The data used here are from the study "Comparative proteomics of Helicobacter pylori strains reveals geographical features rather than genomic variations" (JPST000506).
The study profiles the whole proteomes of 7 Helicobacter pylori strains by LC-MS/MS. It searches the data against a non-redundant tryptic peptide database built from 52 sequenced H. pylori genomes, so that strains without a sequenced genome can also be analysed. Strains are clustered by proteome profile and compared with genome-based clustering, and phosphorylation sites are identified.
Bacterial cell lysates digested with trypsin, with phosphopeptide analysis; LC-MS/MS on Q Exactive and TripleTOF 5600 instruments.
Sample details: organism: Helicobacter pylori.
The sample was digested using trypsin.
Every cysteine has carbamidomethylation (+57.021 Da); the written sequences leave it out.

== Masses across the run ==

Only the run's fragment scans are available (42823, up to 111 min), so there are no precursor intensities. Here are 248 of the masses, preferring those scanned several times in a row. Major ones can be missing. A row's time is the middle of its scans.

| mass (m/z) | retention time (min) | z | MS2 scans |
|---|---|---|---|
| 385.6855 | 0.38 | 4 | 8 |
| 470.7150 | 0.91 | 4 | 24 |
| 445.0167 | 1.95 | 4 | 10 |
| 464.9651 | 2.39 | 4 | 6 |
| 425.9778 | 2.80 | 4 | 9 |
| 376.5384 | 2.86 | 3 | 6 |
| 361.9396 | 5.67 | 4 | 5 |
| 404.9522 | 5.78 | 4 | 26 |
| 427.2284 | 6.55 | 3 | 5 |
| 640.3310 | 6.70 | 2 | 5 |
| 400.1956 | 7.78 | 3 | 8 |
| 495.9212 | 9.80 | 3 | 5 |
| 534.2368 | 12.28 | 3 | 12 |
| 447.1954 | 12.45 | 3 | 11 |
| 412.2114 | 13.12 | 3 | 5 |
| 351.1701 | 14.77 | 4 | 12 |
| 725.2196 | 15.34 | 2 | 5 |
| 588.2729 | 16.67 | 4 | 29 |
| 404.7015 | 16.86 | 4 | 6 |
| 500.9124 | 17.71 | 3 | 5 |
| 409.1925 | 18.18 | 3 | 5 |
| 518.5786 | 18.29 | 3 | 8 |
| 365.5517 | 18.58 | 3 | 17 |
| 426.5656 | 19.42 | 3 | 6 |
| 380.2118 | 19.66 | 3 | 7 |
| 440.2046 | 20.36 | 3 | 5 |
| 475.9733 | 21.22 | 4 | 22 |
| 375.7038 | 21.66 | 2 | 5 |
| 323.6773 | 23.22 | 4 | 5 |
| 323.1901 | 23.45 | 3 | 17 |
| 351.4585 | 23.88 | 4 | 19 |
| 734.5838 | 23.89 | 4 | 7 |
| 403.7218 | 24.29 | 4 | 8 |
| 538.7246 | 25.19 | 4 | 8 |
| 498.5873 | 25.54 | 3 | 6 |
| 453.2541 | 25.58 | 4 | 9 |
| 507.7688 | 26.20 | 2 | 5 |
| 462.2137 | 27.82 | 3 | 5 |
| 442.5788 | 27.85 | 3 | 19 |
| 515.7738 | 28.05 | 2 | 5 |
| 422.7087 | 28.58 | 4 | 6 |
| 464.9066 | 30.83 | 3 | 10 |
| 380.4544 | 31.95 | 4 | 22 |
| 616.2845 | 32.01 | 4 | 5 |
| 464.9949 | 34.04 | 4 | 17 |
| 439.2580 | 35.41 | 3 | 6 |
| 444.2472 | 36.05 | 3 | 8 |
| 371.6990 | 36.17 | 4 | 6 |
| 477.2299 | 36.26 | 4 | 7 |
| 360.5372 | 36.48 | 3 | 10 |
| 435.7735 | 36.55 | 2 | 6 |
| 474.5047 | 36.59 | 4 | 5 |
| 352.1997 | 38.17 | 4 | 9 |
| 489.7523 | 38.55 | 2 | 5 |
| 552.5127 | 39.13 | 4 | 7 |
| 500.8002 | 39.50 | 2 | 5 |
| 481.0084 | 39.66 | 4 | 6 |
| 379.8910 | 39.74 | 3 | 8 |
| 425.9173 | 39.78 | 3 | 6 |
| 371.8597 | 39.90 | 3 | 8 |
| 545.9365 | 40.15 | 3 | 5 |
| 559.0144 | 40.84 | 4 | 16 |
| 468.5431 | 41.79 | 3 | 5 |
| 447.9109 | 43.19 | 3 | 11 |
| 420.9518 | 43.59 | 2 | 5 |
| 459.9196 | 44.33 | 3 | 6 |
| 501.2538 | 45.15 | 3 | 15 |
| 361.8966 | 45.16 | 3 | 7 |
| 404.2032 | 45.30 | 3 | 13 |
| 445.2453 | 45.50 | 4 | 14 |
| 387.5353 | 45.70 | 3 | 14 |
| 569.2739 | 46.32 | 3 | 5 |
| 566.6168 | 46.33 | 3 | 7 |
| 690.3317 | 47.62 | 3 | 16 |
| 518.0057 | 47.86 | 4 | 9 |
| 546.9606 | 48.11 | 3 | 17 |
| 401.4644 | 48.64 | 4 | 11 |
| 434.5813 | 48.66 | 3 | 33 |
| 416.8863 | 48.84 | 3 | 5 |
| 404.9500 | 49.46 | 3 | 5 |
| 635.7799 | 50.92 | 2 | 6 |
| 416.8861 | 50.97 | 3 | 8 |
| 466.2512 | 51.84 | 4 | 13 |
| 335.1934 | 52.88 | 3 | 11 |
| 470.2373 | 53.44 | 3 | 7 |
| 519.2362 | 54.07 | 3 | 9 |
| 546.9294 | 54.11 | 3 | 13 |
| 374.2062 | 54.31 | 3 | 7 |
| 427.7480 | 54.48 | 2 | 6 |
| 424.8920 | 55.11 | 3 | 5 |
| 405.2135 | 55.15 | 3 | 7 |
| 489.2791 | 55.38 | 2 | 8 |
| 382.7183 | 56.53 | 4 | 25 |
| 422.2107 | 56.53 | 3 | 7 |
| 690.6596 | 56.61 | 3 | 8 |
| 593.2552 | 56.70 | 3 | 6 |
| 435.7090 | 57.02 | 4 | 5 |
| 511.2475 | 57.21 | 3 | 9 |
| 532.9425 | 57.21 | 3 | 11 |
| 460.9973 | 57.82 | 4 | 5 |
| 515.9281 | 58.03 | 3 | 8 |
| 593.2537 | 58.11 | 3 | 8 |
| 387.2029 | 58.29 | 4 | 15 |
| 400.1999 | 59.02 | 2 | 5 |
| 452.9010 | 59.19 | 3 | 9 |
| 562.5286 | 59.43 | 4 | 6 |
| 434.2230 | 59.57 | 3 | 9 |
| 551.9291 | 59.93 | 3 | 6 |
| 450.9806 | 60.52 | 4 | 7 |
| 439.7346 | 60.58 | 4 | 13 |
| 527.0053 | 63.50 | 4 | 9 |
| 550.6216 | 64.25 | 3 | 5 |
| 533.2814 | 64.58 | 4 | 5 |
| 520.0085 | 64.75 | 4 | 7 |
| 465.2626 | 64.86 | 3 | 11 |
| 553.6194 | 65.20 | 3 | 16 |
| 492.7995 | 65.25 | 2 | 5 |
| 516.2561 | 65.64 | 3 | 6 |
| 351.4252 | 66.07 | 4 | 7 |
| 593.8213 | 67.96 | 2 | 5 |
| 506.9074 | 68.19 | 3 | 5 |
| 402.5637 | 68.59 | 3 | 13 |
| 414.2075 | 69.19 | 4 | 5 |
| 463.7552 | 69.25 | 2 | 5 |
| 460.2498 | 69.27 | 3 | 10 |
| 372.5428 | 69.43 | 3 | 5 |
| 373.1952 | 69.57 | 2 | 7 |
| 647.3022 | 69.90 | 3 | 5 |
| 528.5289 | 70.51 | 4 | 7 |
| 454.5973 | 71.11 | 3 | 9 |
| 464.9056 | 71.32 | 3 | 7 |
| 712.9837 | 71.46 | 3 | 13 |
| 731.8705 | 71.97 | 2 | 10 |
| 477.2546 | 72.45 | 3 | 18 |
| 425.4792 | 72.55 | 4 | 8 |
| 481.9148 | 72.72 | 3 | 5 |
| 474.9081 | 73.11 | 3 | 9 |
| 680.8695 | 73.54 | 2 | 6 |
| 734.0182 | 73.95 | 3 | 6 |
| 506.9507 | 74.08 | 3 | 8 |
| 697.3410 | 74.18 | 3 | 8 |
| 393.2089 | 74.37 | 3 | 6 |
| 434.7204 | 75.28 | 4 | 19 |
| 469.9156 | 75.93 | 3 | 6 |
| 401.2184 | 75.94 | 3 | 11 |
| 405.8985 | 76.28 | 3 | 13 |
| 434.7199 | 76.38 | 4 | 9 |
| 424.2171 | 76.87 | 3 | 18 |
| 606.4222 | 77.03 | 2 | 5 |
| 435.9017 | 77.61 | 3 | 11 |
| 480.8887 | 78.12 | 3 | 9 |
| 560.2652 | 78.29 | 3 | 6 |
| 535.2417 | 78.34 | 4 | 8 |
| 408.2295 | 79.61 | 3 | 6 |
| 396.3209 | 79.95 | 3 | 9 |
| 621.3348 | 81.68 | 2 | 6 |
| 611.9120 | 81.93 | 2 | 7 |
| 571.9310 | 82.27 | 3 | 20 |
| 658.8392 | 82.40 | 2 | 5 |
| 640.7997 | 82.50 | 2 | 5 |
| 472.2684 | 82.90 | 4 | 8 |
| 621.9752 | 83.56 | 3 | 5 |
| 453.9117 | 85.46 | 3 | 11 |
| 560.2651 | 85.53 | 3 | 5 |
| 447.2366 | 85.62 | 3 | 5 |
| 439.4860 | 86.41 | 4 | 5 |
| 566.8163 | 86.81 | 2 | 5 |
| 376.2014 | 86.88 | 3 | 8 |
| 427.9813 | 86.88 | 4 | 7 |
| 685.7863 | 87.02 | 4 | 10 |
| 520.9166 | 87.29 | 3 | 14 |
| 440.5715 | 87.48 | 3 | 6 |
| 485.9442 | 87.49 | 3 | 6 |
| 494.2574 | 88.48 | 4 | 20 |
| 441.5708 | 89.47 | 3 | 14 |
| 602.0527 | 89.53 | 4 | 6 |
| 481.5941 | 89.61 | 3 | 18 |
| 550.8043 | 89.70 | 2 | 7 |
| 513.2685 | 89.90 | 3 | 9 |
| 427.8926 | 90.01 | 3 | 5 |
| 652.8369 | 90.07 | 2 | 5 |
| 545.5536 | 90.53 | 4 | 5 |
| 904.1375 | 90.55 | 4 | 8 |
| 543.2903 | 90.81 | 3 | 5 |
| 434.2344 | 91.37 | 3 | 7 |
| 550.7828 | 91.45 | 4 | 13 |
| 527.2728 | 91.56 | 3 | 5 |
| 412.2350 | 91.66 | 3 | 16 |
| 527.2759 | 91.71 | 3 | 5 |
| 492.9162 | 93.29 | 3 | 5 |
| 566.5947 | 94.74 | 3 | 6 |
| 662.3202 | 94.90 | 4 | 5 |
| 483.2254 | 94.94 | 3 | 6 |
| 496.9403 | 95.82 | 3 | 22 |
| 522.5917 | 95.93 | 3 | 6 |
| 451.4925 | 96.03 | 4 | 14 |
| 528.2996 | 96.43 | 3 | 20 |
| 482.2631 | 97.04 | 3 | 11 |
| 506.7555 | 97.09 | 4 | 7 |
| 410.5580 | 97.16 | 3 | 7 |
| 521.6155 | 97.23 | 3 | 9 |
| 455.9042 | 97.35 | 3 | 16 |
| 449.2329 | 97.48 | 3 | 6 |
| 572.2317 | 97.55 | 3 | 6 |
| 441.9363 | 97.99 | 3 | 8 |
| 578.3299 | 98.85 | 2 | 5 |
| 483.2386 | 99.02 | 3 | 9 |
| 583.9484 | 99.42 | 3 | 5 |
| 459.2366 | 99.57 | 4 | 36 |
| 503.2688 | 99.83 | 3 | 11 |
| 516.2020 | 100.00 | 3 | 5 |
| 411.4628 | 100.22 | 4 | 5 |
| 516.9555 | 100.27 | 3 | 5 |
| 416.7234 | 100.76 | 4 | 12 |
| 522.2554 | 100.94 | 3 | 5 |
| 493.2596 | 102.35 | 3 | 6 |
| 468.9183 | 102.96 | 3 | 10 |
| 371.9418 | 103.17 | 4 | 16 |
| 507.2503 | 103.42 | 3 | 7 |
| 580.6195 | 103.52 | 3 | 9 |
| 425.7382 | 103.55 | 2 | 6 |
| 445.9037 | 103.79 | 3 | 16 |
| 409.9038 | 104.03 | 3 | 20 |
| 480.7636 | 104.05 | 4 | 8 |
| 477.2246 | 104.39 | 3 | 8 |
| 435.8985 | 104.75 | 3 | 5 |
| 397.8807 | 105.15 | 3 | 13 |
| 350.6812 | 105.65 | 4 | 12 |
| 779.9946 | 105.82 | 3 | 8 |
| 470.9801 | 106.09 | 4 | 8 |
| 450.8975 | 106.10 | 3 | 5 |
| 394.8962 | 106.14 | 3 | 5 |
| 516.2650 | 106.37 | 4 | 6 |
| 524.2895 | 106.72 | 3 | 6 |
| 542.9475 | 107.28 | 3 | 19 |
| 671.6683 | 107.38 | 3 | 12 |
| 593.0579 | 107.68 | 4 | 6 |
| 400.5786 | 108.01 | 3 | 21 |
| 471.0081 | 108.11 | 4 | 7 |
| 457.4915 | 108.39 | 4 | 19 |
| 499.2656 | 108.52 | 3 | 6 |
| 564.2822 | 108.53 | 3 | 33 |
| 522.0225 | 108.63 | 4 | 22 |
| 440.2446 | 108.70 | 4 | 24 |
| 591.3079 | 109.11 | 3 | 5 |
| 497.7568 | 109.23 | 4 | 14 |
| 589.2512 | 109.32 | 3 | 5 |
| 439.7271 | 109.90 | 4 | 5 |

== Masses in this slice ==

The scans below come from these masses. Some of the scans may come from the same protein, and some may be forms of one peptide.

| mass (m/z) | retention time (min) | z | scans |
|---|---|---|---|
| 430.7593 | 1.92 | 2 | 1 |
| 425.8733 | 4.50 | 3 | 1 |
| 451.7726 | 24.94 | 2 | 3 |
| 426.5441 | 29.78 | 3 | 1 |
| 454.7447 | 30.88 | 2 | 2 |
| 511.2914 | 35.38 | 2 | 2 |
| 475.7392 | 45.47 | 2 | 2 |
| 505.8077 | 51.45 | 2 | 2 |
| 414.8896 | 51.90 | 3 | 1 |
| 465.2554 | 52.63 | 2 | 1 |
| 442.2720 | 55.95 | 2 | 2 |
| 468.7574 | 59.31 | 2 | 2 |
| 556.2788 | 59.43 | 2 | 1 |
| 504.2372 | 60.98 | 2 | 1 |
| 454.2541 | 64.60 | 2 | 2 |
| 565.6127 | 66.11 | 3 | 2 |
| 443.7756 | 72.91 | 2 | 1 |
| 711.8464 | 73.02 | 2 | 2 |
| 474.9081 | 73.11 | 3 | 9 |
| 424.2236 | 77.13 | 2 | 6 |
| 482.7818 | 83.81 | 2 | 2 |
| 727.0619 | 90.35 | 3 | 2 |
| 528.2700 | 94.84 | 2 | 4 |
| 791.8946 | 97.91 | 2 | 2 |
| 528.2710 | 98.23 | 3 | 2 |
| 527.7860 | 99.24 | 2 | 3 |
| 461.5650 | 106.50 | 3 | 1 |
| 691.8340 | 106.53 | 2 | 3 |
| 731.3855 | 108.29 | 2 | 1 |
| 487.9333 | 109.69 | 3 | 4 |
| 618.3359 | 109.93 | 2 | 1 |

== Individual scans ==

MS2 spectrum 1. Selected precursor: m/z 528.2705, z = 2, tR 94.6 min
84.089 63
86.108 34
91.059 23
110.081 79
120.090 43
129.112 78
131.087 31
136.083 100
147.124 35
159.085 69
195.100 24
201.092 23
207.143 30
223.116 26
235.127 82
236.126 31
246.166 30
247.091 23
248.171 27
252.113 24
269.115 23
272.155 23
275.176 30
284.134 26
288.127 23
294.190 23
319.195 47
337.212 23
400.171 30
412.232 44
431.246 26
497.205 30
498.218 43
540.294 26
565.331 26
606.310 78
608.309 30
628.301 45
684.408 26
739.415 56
Ions assigned:
  275.176 y3+
  412.232 y4+
  739.415 y7+
Interpretation: GGAMDLVHGAK
P(correct): 45%
Also possible: none close
Source protein: Succinyl-CoA:3-ketoacid coenzyme A transferase subunit B (scoB, P56007), if the peptide is right

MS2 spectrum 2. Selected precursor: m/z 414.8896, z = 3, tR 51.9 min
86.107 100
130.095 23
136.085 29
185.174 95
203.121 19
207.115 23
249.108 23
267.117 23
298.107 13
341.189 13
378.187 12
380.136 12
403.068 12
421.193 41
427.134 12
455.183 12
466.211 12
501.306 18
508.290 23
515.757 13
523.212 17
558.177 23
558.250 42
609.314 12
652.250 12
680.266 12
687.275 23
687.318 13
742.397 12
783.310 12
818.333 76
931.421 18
Ions assigned:
  421.193 y3+
  466.211 y7++
  515.757 y8++
  558.250 y4+
  818.333 y6+
  931.421 y7+
Interpretation: VIVIMEHCNK
P(correct): 99%
Also possible: none close
Source protein: Succinyl-CoA:3-ketoacid coenzyme A transferase subunit B (scoB, P56007)

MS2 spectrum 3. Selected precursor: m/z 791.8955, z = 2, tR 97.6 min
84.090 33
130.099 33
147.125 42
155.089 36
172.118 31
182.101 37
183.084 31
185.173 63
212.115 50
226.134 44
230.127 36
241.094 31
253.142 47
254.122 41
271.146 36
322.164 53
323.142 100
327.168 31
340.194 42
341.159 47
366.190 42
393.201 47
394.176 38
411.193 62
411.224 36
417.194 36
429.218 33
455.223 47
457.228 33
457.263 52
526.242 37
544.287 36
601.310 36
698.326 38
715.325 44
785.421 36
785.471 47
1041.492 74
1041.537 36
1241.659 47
Ions assigned:
  411.193 b5-H2O+
  429.218 b5+
  544.287 y4+
  698.326 y6-NH3+
  1041.492 y9+
Interpretation: QAASAIPTQNGSFYK
P(correct): 60%
Also possible: none close
Source protein: ABC transporter substrate-binding protein (HGK51_01530, A0ABD7CB08), if the peptide is right

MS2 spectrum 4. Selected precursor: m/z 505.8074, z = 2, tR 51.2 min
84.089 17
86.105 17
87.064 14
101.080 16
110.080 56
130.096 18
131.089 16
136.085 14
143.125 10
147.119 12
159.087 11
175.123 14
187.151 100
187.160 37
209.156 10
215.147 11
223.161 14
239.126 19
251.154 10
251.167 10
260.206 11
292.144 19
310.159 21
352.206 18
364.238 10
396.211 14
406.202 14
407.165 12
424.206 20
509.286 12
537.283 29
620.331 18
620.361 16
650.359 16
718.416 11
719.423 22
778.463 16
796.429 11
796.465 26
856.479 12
Ions assigned:
  778.463 y7-H2O+
  796.465 y7+
Interpretation: TLNATHLIK
P(correct): 60%
Also possible: none close
Source protein: UDP-glucose 4-epimerase (AM496_02940, A0ABD4B601), if the peptide is right

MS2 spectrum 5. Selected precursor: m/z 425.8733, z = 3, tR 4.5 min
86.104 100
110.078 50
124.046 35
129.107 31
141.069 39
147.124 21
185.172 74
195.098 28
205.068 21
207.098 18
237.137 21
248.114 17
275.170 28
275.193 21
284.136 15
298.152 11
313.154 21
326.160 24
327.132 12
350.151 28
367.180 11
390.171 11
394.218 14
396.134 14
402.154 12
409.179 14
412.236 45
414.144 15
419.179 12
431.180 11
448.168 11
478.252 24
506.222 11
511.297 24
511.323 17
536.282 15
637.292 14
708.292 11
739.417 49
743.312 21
Ions assigned:
  205.068 b2+
  275.170 y3+
  412.236 y4+
  511.297 y5+
  739.417 y7+
Interpretation: GM(ox)GGAM(ox)DLVHGAK
P(correct): 90%
Also possible: none close
Source protein: Succinyl-CoA:3-ketoacid coenzyme A transferase subunit B (scoB, P56007)

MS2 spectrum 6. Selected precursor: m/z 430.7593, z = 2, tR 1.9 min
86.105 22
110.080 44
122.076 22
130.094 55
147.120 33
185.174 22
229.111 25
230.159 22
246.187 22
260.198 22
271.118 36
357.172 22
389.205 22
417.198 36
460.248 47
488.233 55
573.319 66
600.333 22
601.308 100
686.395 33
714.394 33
Ions assigned:
  260.198 y2+
  271.118 b2-NH3+
  417.198 b3+
  488.233 b4+
  573.319 a5+
  601.308 b5+
  714.394 b6+
Interpretation: MREAIIK
P(correct): 30%
Also possible: RPSM(ox)LLK, 5%
The fragments do not clearly separate these candidates.
Source protein: Succinyl-CoA:3-ketoacid coenzyme A transferase subunit B (scoB, P56007), if the peptide is right

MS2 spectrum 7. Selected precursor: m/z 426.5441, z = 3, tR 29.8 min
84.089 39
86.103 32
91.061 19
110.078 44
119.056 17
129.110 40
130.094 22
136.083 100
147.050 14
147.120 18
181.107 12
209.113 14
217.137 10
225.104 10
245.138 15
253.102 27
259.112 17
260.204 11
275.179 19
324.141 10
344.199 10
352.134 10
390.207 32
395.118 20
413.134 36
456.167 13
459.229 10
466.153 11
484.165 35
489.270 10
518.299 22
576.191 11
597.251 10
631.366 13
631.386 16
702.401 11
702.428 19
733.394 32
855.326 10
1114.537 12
Ions assigned:
  260.204 y2+
  518.299 y5+
  576.191 b4+
  631.386 y6+
  702.428 y7+
  1114.537 y10+
Interpretation: YCDHALSGNLK
P(correct): 90%
Also possible: none close
Source protein: Type II toxin-antitoxin system mRNA interferase toxin, RelE/StbE family (A0A3G1LY77)

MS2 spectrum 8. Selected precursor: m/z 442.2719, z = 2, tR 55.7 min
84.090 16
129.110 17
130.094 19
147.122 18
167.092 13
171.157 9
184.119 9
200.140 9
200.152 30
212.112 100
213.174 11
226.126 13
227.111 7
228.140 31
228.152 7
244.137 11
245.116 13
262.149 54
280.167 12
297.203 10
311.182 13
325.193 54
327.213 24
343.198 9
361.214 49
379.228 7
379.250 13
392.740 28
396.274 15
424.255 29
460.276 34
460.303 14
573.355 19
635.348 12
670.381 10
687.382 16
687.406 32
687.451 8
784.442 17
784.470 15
Ions assigned:
  245.116 y2-NH3+
  343.198 y3-H2O+
  361.214 y3+
  424.255 b4+
  460.276 y4+
  573.355 y5+
  670.381 y6-NH3+
  687.406 y6+
  784.470 y7+
Interpretation: VPNIVVDK
P(correct): 99%
Also possible: none close
Source protein: ABC transporter substrate-binding protein (HGK51_01530, A0ABD7CB08)

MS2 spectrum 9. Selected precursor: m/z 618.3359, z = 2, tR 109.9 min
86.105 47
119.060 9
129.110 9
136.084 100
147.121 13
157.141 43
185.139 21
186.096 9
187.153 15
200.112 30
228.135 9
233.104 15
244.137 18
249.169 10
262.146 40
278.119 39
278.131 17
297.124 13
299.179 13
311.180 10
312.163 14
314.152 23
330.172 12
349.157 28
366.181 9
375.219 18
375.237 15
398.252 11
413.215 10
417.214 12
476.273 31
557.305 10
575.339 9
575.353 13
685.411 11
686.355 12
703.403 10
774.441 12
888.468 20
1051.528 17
Ions assigned:
  375.219 y3+
  476.273 y4+
  575.339 y5+
  703.403 y6+
  774.441 y7+
  888.468 y8+
  1051.528 y9+
Interpretation: ALYNAQVTLDK
P(correct): 99%
Also possible: none close
Source protein: Adhesin (alpA, A0PAR8)

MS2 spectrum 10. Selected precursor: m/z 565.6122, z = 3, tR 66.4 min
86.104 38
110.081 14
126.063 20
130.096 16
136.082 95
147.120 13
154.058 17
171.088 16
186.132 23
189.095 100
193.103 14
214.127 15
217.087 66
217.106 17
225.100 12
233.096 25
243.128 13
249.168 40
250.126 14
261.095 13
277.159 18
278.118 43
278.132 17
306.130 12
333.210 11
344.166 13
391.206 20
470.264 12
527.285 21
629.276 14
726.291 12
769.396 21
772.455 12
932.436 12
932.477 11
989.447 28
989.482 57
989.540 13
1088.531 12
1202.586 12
Ions assigned:
  333.210 y3+
  470.264 y4+
  527.285 y5+
  769.396 y7+
  932.477 y8+
  989.482 y9+
  1088.531 y10+
  1202.586 y11+
Interpretation: SEIYNVGYNQGHSVK
P(correct): 99%
Also possible: none close
Source protein: UDP-glucose 4-epimerase (AM496_02940, A0ABD4B601)

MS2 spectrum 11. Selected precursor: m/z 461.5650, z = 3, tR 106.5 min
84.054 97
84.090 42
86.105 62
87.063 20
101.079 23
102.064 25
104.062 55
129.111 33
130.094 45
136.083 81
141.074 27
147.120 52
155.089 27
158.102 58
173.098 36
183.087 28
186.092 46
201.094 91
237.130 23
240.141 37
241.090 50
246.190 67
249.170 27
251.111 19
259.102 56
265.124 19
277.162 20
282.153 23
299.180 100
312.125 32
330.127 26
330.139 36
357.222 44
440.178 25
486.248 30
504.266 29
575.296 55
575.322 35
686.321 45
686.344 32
Ions assigned:
  486.248 y4-H2O+
  504.266 y4+
  575.296 y5+
  686.344 y6-NH3+
Interpretation: NALYSMQAEEVK
P(correct): 60%
Also possible: none close
Source protein: Trigger factor (tig, P56420), if the peptide is right

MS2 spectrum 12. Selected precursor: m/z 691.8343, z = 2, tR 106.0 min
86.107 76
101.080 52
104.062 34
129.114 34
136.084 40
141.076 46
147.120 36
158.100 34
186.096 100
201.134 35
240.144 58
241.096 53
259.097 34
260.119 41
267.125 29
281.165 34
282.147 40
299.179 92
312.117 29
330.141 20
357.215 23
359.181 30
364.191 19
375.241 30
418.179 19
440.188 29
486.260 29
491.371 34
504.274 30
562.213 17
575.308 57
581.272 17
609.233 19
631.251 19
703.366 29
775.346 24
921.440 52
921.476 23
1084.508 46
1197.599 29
Ions assigned:
  281.165 b3-H2O+
  282.147 b3-NH3+
  357.215 y3-H2O+
  364.191 int(LYS)
  418.179 int(SMQA)
  486.260 y4-H2O+
  504.274 y4+
  575.308 y5+
  703.366 y6+
  921.440 y8+
  1084.508 y9+
  1197.599 y10+
Interpretation: NALYSMQAEEVK
P(correct): 99%
Also possible: none close
Source protein: Trigger factor (tig, P56420)

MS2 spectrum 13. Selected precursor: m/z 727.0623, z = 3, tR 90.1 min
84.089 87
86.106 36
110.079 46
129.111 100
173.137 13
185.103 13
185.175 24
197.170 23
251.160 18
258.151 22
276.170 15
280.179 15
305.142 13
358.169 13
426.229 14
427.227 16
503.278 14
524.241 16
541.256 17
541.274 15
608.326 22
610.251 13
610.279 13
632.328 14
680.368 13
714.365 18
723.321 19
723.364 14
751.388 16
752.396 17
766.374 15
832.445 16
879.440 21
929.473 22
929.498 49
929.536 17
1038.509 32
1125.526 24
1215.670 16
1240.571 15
Ions assigned:
  426.229 b8++
  503.278 y4+
  608.326 y11++
  632.328 y5+
  714.365 b7+
  832.445 y7+
  929.498 y8+
  1215.670 y11+
Interpretation: KIDTANAHLSAKPSIENLEK
P(correct): 90%
Also possible: none close
Source protein: a variant or close relative of Trigger factor (tig, P56420)

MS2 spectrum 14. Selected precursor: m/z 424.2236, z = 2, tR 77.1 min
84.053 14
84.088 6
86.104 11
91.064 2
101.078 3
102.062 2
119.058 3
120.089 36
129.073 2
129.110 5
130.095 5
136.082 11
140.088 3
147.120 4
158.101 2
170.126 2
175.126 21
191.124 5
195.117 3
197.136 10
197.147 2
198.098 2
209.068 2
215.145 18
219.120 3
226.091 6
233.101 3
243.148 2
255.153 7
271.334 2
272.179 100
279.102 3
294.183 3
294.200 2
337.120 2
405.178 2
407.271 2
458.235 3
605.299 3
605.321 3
Ions assigned:
  458.235 y4+
  605.299 y5+
Interpretation: ELFADPR
P(correct): 90%
Also possible: none close
Source protein: Peptide ABC transporter ATP-binding protein (BIZ48_00915, A0A1Q9JBD3)

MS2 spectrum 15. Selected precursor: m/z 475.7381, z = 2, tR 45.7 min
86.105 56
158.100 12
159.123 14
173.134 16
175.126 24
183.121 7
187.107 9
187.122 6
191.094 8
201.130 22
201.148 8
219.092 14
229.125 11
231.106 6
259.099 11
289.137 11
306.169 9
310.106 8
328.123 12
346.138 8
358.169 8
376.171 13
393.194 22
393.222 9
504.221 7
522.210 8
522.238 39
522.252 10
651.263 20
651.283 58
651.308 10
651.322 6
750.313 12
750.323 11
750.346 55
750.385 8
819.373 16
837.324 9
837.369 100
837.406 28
Ions assigned:
  289.137 y2-NH3+
  376.171 y3-NH3+
  393.194 y3+
  504.221 y4-H2O+
  522.238 y4+
  651.283 y5+
  750.346 y6+
  819.373 y7-H2O+
  837.369 y7+
Interpretation: ISVEESMR
P(correct): 99%
Also possible: none close
Source protein: a variant or close relative of UDP-glucose 4-epimerase (AM496_02940, A0ABD4B601)

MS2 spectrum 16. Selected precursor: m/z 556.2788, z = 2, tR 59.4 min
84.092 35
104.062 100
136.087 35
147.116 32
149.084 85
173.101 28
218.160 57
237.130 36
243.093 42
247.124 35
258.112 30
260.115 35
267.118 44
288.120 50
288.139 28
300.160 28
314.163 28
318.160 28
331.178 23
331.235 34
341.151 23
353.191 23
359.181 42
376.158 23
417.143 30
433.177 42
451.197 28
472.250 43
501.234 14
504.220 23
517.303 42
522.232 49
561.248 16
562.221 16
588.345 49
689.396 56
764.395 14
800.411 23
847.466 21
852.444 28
Ions assigned:
  147.116 y1+
  331.235 y3+
  517.303 y5+
  588.345 y6+
  689.396 y7+
  852.444 y8+
Interpretation: MQYTADAIAK
P(correct): 90%
Also possible: none close
Source protein: Uncharacterized protein (BB451_05805, A0AB73QN34)

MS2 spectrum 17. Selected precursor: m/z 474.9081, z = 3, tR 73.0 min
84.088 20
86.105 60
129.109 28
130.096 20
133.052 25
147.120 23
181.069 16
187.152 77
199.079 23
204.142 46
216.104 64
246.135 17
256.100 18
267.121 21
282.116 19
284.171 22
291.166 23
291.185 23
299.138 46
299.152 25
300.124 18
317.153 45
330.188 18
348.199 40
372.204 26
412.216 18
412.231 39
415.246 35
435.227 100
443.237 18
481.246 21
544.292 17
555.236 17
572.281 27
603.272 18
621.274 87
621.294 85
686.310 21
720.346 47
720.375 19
Ions assigned:
  291.166 y3+
  299.138 b3-H2O+
  300.124 b3-NH3+
  412.216 b4-H2O+
  435.227 y5+
  603.272 y7-H2O+
  621.274 y7+
  686.310 b6-NH3+
  720.346 y8+
Interpretation: SQTLCIVGESGSGK
P(correct): 90%
Also possible: none close
Source protein: Peptide ABC transporter ATP-binding protein (BIZ48_00915, A0A1Q9JBD3)

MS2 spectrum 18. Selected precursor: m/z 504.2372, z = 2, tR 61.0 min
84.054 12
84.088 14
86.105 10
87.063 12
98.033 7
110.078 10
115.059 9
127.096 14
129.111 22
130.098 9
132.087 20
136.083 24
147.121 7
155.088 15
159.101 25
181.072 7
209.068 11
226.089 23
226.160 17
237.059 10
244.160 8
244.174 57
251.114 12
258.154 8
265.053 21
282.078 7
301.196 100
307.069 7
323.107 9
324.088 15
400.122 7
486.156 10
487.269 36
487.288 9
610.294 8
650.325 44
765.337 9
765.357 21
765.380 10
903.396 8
Ions assigned:
  487.269 y4+
  650.325 y5+
  765.357 y6+
Interpretation: NQDYWGPK
P(correct): 90%
Also possible: none close
Source protein: ABC transporter substrate-binding protein (HGK51_01530, A0ABD7CB08)

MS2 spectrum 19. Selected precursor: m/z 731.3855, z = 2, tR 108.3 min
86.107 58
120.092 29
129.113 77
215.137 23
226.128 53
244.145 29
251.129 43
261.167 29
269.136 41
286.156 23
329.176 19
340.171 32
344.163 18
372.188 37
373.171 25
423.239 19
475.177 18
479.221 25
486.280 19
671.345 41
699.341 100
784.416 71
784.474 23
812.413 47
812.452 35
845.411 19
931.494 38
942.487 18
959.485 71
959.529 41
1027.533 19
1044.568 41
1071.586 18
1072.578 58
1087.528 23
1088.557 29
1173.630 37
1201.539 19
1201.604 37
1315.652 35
Ions assigned:
  129.113 R immonium
  286.156 b2+
  372.188 y3-H2O+
  373.171 y3-NH3+
  671.345 a6+
  699.341 b6+
  812.413 b7+
  931.494 y8-NH3+
  959.485 b8+
  1044.568 a9+
  1072.578 b9+
  1201.604 b10+
  1315.652 b11+
Interpretation: ERVEGQLFLENK
P(correct): 98%
Also possible: none close
Source protein: Trigger factor (tig, P56420)

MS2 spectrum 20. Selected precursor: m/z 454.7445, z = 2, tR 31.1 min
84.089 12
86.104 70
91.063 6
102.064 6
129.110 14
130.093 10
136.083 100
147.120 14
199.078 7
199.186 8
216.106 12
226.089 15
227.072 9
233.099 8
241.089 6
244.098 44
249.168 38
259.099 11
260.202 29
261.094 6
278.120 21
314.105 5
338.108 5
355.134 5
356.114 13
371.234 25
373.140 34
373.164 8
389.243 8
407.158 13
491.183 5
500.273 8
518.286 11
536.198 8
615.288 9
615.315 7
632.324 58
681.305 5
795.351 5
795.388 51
Ions assigned:
  371.234 y3-H2O+
  389.243 y3+
  407.158 int(YNE)
  500.273 y4-H2O+
  518.286 y4+
  536.198 int(YNEE)
  615.288 y5-NH3+
  632.324 y5+
  795.388 y6+
Interpretation: LYNEELK
P(correct): 98%
Also possible: none close
Source protein: Trigger factor (tig, P56420)

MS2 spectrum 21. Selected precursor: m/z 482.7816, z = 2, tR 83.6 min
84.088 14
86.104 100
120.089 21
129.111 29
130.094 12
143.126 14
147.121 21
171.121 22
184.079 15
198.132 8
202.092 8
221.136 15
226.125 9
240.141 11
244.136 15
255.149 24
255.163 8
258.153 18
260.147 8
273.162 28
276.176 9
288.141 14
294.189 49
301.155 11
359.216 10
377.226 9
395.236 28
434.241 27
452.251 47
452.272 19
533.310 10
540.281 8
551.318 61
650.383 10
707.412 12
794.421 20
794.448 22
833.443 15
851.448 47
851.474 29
Ions assigned:
  377.226 y3-H2O+
  395.236 y3+
  434.241 y4-H2O+
  452.251 y4+
  533.310 y5-H2O+
  551.318 y5+
  650.383 y6+
  707.412 y7+
  794.448 y8+
  833.443 y9-H2O+
  851.474 y9+
Interpretation: LGSGVVGTFK
P(correct): 99%
Also possible: none close
Source protein: a variant or close relative of Large ribosomal subunit protein bL9 (rplI, A0AB37UXW9)

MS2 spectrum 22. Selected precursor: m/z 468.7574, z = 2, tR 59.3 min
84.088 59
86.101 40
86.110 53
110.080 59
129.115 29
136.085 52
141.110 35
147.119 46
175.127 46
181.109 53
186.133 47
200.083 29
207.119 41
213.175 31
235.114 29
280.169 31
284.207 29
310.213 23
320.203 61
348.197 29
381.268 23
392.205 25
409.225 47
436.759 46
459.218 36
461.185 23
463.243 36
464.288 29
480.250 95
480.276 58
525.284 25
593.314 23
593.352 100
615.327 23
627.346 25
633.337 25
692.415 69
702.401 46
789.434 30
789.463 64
Ions assigned:
  129.115 R immonium
  280.169 b3-CH4SO+
  310.213 int(PVL)
  348.197 int(LAY)
  409.225 y3+
  436.759 precursor-CH4SO++
  463.243 y4-NH3+
  464.288 b5-CH4SO+
  480.250 y4+
  593.352 y5+
  692.415 y6+
  789.463 y7+
Interpretation: M(ox)PVLAYAR
P(correct): 99%
Also possible: none close
Source protein: Endopeptidase IV (BB406_07345, A0AAE5U800)

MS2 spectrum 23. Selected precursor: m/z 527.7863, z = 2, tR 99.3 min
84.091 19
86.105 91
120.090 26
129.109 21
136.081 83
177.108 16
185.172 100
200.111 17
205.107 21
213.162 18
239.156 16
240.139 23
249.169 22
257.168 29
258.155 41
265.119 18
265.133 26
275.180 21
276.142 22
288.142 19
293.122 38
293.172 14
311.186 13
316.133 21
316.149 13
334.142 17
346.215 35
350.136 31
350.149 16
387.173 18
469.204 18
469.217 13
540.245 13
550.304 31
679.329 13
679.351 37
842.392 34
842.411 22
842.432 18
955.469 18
Ions assigned:
  213.162 b2+
  275.180 y2+
  346.215 y3+
  550.304 y5+
  679.351 y6+
  842.411 y7+
Interpretation: VLYEGFAQK
P(correct): 50%
Also possible: VIYEGFAQK, 40%
These differ only by I and L, which have the same mass.
Source protein: ABC transporter substrate-binding protein (HGK51_01530, A0ABD7CB08)

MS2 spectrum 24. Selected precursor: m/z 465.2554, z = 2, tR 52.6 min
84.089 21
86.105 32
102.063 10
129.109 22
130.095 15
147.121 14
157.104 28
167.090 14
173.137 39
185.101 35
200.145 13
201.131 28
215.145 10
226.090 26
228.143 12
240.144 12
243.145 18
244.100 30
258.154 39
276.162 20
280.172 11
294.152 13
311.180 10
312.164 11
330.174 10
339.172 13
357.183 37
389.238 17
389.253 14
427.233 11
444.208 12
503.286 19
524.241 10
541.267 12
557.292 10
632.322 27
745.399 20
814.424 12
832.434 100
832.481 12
Compared with scan 13, the neutral mass is about 1249.67 Da lighter. The peaks in common include that scan's y4+, y5+ and y7+.
Ions assigned:
  389.238 y3+
  444.208 int(SIEN)
  503.286 y4+
  524.241 b5-NH3+
  541.267 b5+
  632.322 y5+
  745.399 y6+
  814.424 y7-H2O+
  832.434 y7+
Interpretation: PSIENLEK
P(correct): 98%
Also possible: none close
Source protein: a variant or close relative of Trigger factor (tig, P56420)

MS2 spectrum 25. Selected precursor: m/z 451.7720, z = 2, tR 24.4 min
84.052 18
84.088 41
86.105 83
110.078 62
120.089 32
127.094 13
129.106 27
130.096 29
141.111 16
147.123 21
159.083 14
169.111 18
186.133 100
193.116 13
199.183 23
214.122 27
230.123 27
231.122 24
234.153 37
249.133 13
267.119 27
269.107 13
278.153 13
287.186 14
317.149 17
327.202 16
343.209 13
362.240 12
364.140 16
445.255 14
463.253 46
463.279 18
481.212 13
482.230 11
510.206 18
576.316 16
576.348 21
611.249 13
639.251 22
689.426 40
Ions assigned:
  214.122 b2+
  327.202 b3+
  463.253 y5+
  689.426 y7+
Interpretation: NVLITGASK
P(correct): 90%
Also possible: none close
Source protein: 3-oxoacyl-[acyl-carrier-protein] reductase (fabG, A0A7K1P154)

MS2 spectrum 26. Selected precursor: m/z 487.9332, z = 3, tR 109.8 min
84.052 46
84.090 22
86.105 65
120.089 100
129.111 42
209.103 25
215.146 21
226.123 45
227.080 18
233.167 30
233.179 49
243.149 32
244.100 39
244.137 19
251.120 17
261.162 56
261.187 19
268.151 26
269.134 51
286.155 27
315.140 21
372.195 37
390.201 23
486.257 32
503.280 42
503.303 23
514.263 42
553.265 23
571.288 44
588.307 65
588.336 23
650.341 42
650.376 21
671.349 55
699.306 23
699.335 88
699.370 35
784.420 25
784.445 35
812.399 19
Ions assigned:
  286.155 b2+
  372.195 y3-H2O+
  390.201 y3+
  486.257 y4-NH3+
  503.280 y4+
  514.263 b4+
  553.265 b5-H2O+
  571.288 b5+
  650.341 y5+
  671.349 a6+
  699.335 b6+
Interpretation: ERVEGQLFLENK
P(correct): 99%
Also possible: none close
Source protein: Trigger factor (tig, P56420)

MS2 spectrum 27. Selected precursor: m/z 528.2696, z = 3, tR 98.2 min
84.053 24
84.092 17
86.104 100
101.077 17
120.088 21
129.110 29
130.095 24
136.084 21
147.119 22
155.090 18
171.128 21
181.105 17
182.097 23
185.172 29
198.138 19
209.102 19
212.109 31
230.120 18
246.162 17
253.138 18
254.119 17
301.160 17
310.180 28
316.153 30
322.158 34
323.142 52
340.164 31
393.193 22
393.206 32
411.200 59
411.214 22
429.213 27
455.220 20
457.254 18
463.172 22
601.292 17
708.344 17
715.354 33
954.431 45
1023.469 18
Ions assigned:
  310.180 y2+
  340.164 b4-H2O+
  411.200 b5-H2O+
  429.213 b5+
  601.292 y5+
  715.354 y6+
Interpretation: QAASAIPTQNGSFYK
P(correct): 90%
Also possible: none close
Source protein: ABC transporter substrate-binding protein (HGK51_01530, A0ABD7CB08)

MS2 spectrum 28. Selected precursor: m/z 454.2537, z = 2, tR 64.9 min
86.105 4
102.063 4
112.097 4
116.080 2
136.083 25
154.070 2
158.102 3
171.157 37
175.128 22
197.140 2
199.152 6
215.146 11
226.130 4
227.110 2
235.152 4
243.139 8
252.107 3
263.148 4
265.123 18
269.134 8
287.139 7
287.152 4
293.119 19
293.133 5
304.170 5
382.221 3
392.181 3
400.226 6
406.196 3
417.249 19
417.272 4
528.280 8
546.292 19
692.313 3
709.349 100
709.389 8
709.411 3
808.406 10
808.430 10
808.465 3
Ions assigned:
  287.139 y2-NH3+
  392.181 int(VYE)
  400.226 y3-NH3+
  406.196 int(YEL)
  417.249 y3+
  528.280 y4-H2O+
  546.292 y4+
  692.313 y5-NH3+
  709.349 y5+
  808.430 y6+
Interpretation: VVYELER
P(correct): 99%
Also possible: none close
Source protein: Peptide ABC transporter ATP-binding protein (BIZ48_00915, A0A1Q9JBD3)

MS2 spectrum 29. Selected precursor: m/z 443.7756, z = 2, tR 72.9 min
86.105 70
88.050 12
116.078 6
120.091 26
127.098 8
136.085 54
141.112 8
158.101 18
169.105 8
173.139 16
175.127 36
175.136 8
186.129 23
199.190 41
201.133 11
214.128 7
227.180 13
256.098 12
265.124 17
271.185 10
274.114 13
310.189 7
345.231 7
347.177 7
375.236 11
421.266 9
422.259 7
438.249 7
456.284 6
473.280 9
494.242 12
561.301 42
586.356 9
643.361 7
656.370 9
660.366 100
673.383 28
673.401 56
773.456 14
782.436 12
Ions assigned:
  227.180 b2+
  375.236 y3+
  561.301 y5+
  660.366 y6+
  773.456 y7+
Interpretation: IIVGESLR
P(correct): 95%
Also possible: none close
Source protein: HlyC/CorC family transporter (EC574_05195, A0A221J920)

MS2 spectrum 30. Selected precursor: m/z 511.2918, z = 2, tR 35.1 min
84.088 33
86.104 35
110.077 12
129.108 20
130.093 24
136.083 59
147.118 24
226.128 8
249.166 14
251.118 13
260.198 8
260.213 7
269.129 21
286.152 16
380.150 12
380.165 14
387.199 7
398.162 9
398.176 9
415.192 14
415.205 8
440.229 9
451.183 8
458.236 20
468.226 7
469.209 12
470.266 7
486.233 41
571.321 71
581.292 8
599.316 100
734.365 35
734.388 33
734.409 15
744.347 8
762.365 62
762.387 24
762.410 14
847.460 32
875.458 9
Ions assigned:
  260.198 y2+
  286.152 b2+
  387.199 a3+
  415.192 b3+
  458.236 a4+
  468.226 b4-H2O+
  469.209 b4-NH3+
  486.233 b4+
  571.321 a5+
  599.316 b5+
  734.388 a6+
  762.387 b6+
  875.458 b7+
Interpretation: EREALYLK
P(correct): 95%
Also possible: none close
Source protein: ABC transporter substrate-binding protein (HGK51_01530, A0ABD7CB08)

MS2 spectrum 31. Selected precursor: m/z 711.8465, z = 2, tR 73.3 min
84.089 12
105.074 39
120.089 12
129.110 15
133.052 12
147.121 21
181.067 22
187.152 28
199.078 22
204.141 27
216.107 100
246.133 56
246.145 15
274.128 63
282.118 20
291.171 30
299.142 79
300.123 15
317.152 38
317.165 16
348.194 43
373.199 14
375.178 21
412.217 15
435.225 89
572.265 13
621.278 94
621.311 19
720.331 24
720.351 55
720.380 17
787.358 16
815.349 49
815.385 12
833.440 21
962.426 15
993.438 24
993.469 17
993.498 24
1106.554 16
The same neutral mass as scan 17, at another charge and at about the same time. Shared peaks include scan 17's y3+, y5+, y7+ and y8+.
Ions assigned:
  291.171 y3+
  300.123 b3-NH3+
  317.152 b3+
  348.194 y4+
  412.217 b4-H2O+
  435.225 y5+
  621.278 y7+
  720.351 y8+
  833.440 y9+
  993.469 y10+
  1106.554 y11+
Interpretation: SQTLCIVGESGSGK
P(correct): 98%
Also possible: none close
Source protein: Peptide ABC transporter ATP-binding protein (BIZ48_00915, A0A1Q9JBD3)

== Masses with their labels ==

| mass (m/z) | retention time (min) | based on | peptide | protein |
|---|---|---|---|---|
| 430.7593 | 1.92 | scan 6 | MREAIIK (only a guess) | scoB, if the peptide is right |
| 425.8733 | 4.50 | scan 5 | GM(ox)GGAM(ox)DLVHGAK | scoB |
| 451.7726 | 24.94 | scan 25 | NVLITGASK | fabG |
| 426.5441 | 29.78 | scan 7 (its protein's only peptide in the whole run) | YCDHALSGNLK | Type II toxin-antitoxin system mRNA interferase toxin, RelE/StbE family (A0A3G1LY77) (rests on one peptide) |
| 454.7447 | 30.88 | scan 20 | LYNEELK | tig |
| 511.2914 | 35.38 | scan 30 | EREALYLK | ABC transporter substrate-binding protein (A0ABD7CB08) |
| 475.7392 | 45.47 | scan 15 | ISVEESMR | a variant or close relative of UDP-glucose 4-epimerase (A0ABD4B601) |
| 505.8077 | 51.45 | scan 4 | TLNATHLIK (uncertain) | UDP-glucose 4-epimerase (A0ABD4B601), if the peptide is right |
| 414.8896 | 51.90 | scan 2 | VIVIMEHCNK | scoB |
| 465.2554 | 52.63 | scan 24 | PSIENLEK | a variant or close relative of tig |
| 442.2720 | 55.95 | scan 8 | VPNIVVDK | ABC transporter substrate-binding protein (A0ABD7CB08) |
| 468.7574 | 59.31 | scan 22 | M(ox)PVLAYAR | Endopeptidase IV (A0AAE5U800) |
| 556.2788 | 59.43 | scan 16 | MQYTADAIAK | Uncharacterized protein (A0AB73QN34) |
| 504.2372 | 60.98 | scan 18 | NQDYWGPK | ABC transporter substrate-binding protein (A0ABD7CB08) |
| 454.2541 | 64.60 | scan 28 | VVYELER | Peptide ABC transporter ATP-binding protein (A0A1Q9JBD3) |
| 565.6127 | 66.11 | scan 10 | SEIYNVGYNQGHSVK | UDP-glucose 4-epimerase (A0ABD4B601) |
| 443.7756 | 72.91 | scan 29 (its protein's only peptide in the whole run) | IIVGESLR | HlyC/CorC family transporter (A0A221J920) (rests on one peptide) |
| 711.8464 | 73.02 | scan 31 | SQTLCIVGESGSGK | Peptide ABC transporter ATP-binding protein (A0A1Q9JBD3) |
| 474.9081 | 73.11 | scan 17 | SQTLCIVGESGSGK | Peptide ABC transporter ATP-binding protein (A0A1Q9JBD3) |
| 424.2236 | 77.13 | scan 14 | ELFADPR | Peptide ABC transporter ATP-binding protein (A0A1Q9JBD3) |
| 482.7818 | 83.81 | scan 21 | LGSGVVGTFK | a variant or close relative of rplI |
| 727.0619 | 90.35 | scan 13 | KIDTANAHLSAKPSIENLEK | a variant or close relative of tig |
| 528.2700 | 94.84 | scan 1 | GGAMDLVHGAK (only a guess) | scoB, if the peptide is right |
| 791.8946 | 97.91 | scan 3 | QAASAIPTQNGSFYK (uncertain) | ABC transporter substrate-binding protein (A0ABD7CB08), if the peptide is right |
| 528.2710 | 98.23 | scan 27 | QAASAIPTQNGSFYK | ABC transporter substrate-binding protein (A0ABD7CB08) |
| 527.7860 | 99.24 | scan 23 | VLYEGFAQK (I or L uncertain) | ABC transporter substrate-binding protein (A0ABD7CB08) |
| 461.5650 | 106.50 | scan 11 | NALYSMQAEEVK (uncertain) | tig, if the peptide is right |
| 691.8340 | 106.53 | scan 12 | NALYSMQAEEVK | tig |
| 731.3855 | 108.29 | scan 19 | ERVEGQLFLENK | tig |
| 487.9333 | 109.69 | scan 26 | ERVEGQLFLENK | tig |
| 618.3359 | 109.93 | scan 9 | ALYNAQVTLDK | alpA |

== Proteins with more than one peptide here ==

- Scans 2 and 5: 2 peptides of Succinyl-CoA:3-ketoacid coenzyme A transferase subunit B (scoB, P56007). These scans cover residues 121-133 and 135-144 of its 207 residues. Scans 1 and 6 may belong here too.
- Scans 8, 18, 23, 27 and 30: 5 peptides of ABC transporter substrate-binding protein (HGK51_01530, A0ABD7CB08). These scans cover residues 246-253, 296-303, 342-350, 462-476 and 495-502 of its 549 residues. Scan 3 may belong here too.
- Scans 10 and 15: 2 peptides of UDP-glucose 4-epimerase (AM496_02940, A0ABD4B601) or of its close relatives. Scan 4 may belong here too.
- Scans 12, 13, 19, 20, 24 and 26: 5 peptides of Trigger factor (tig, P56420) or of its close relatives. Scan 11 may belong here too.
- Scans 14, 17, 28 and 31: 3 peptides of Peptide ABC transporter ATP-binding protein (BIZ48_00915, A0A1Q9JBD3). These scans cover residues 32-45, 132-138 and 241-247 of its 287 residues.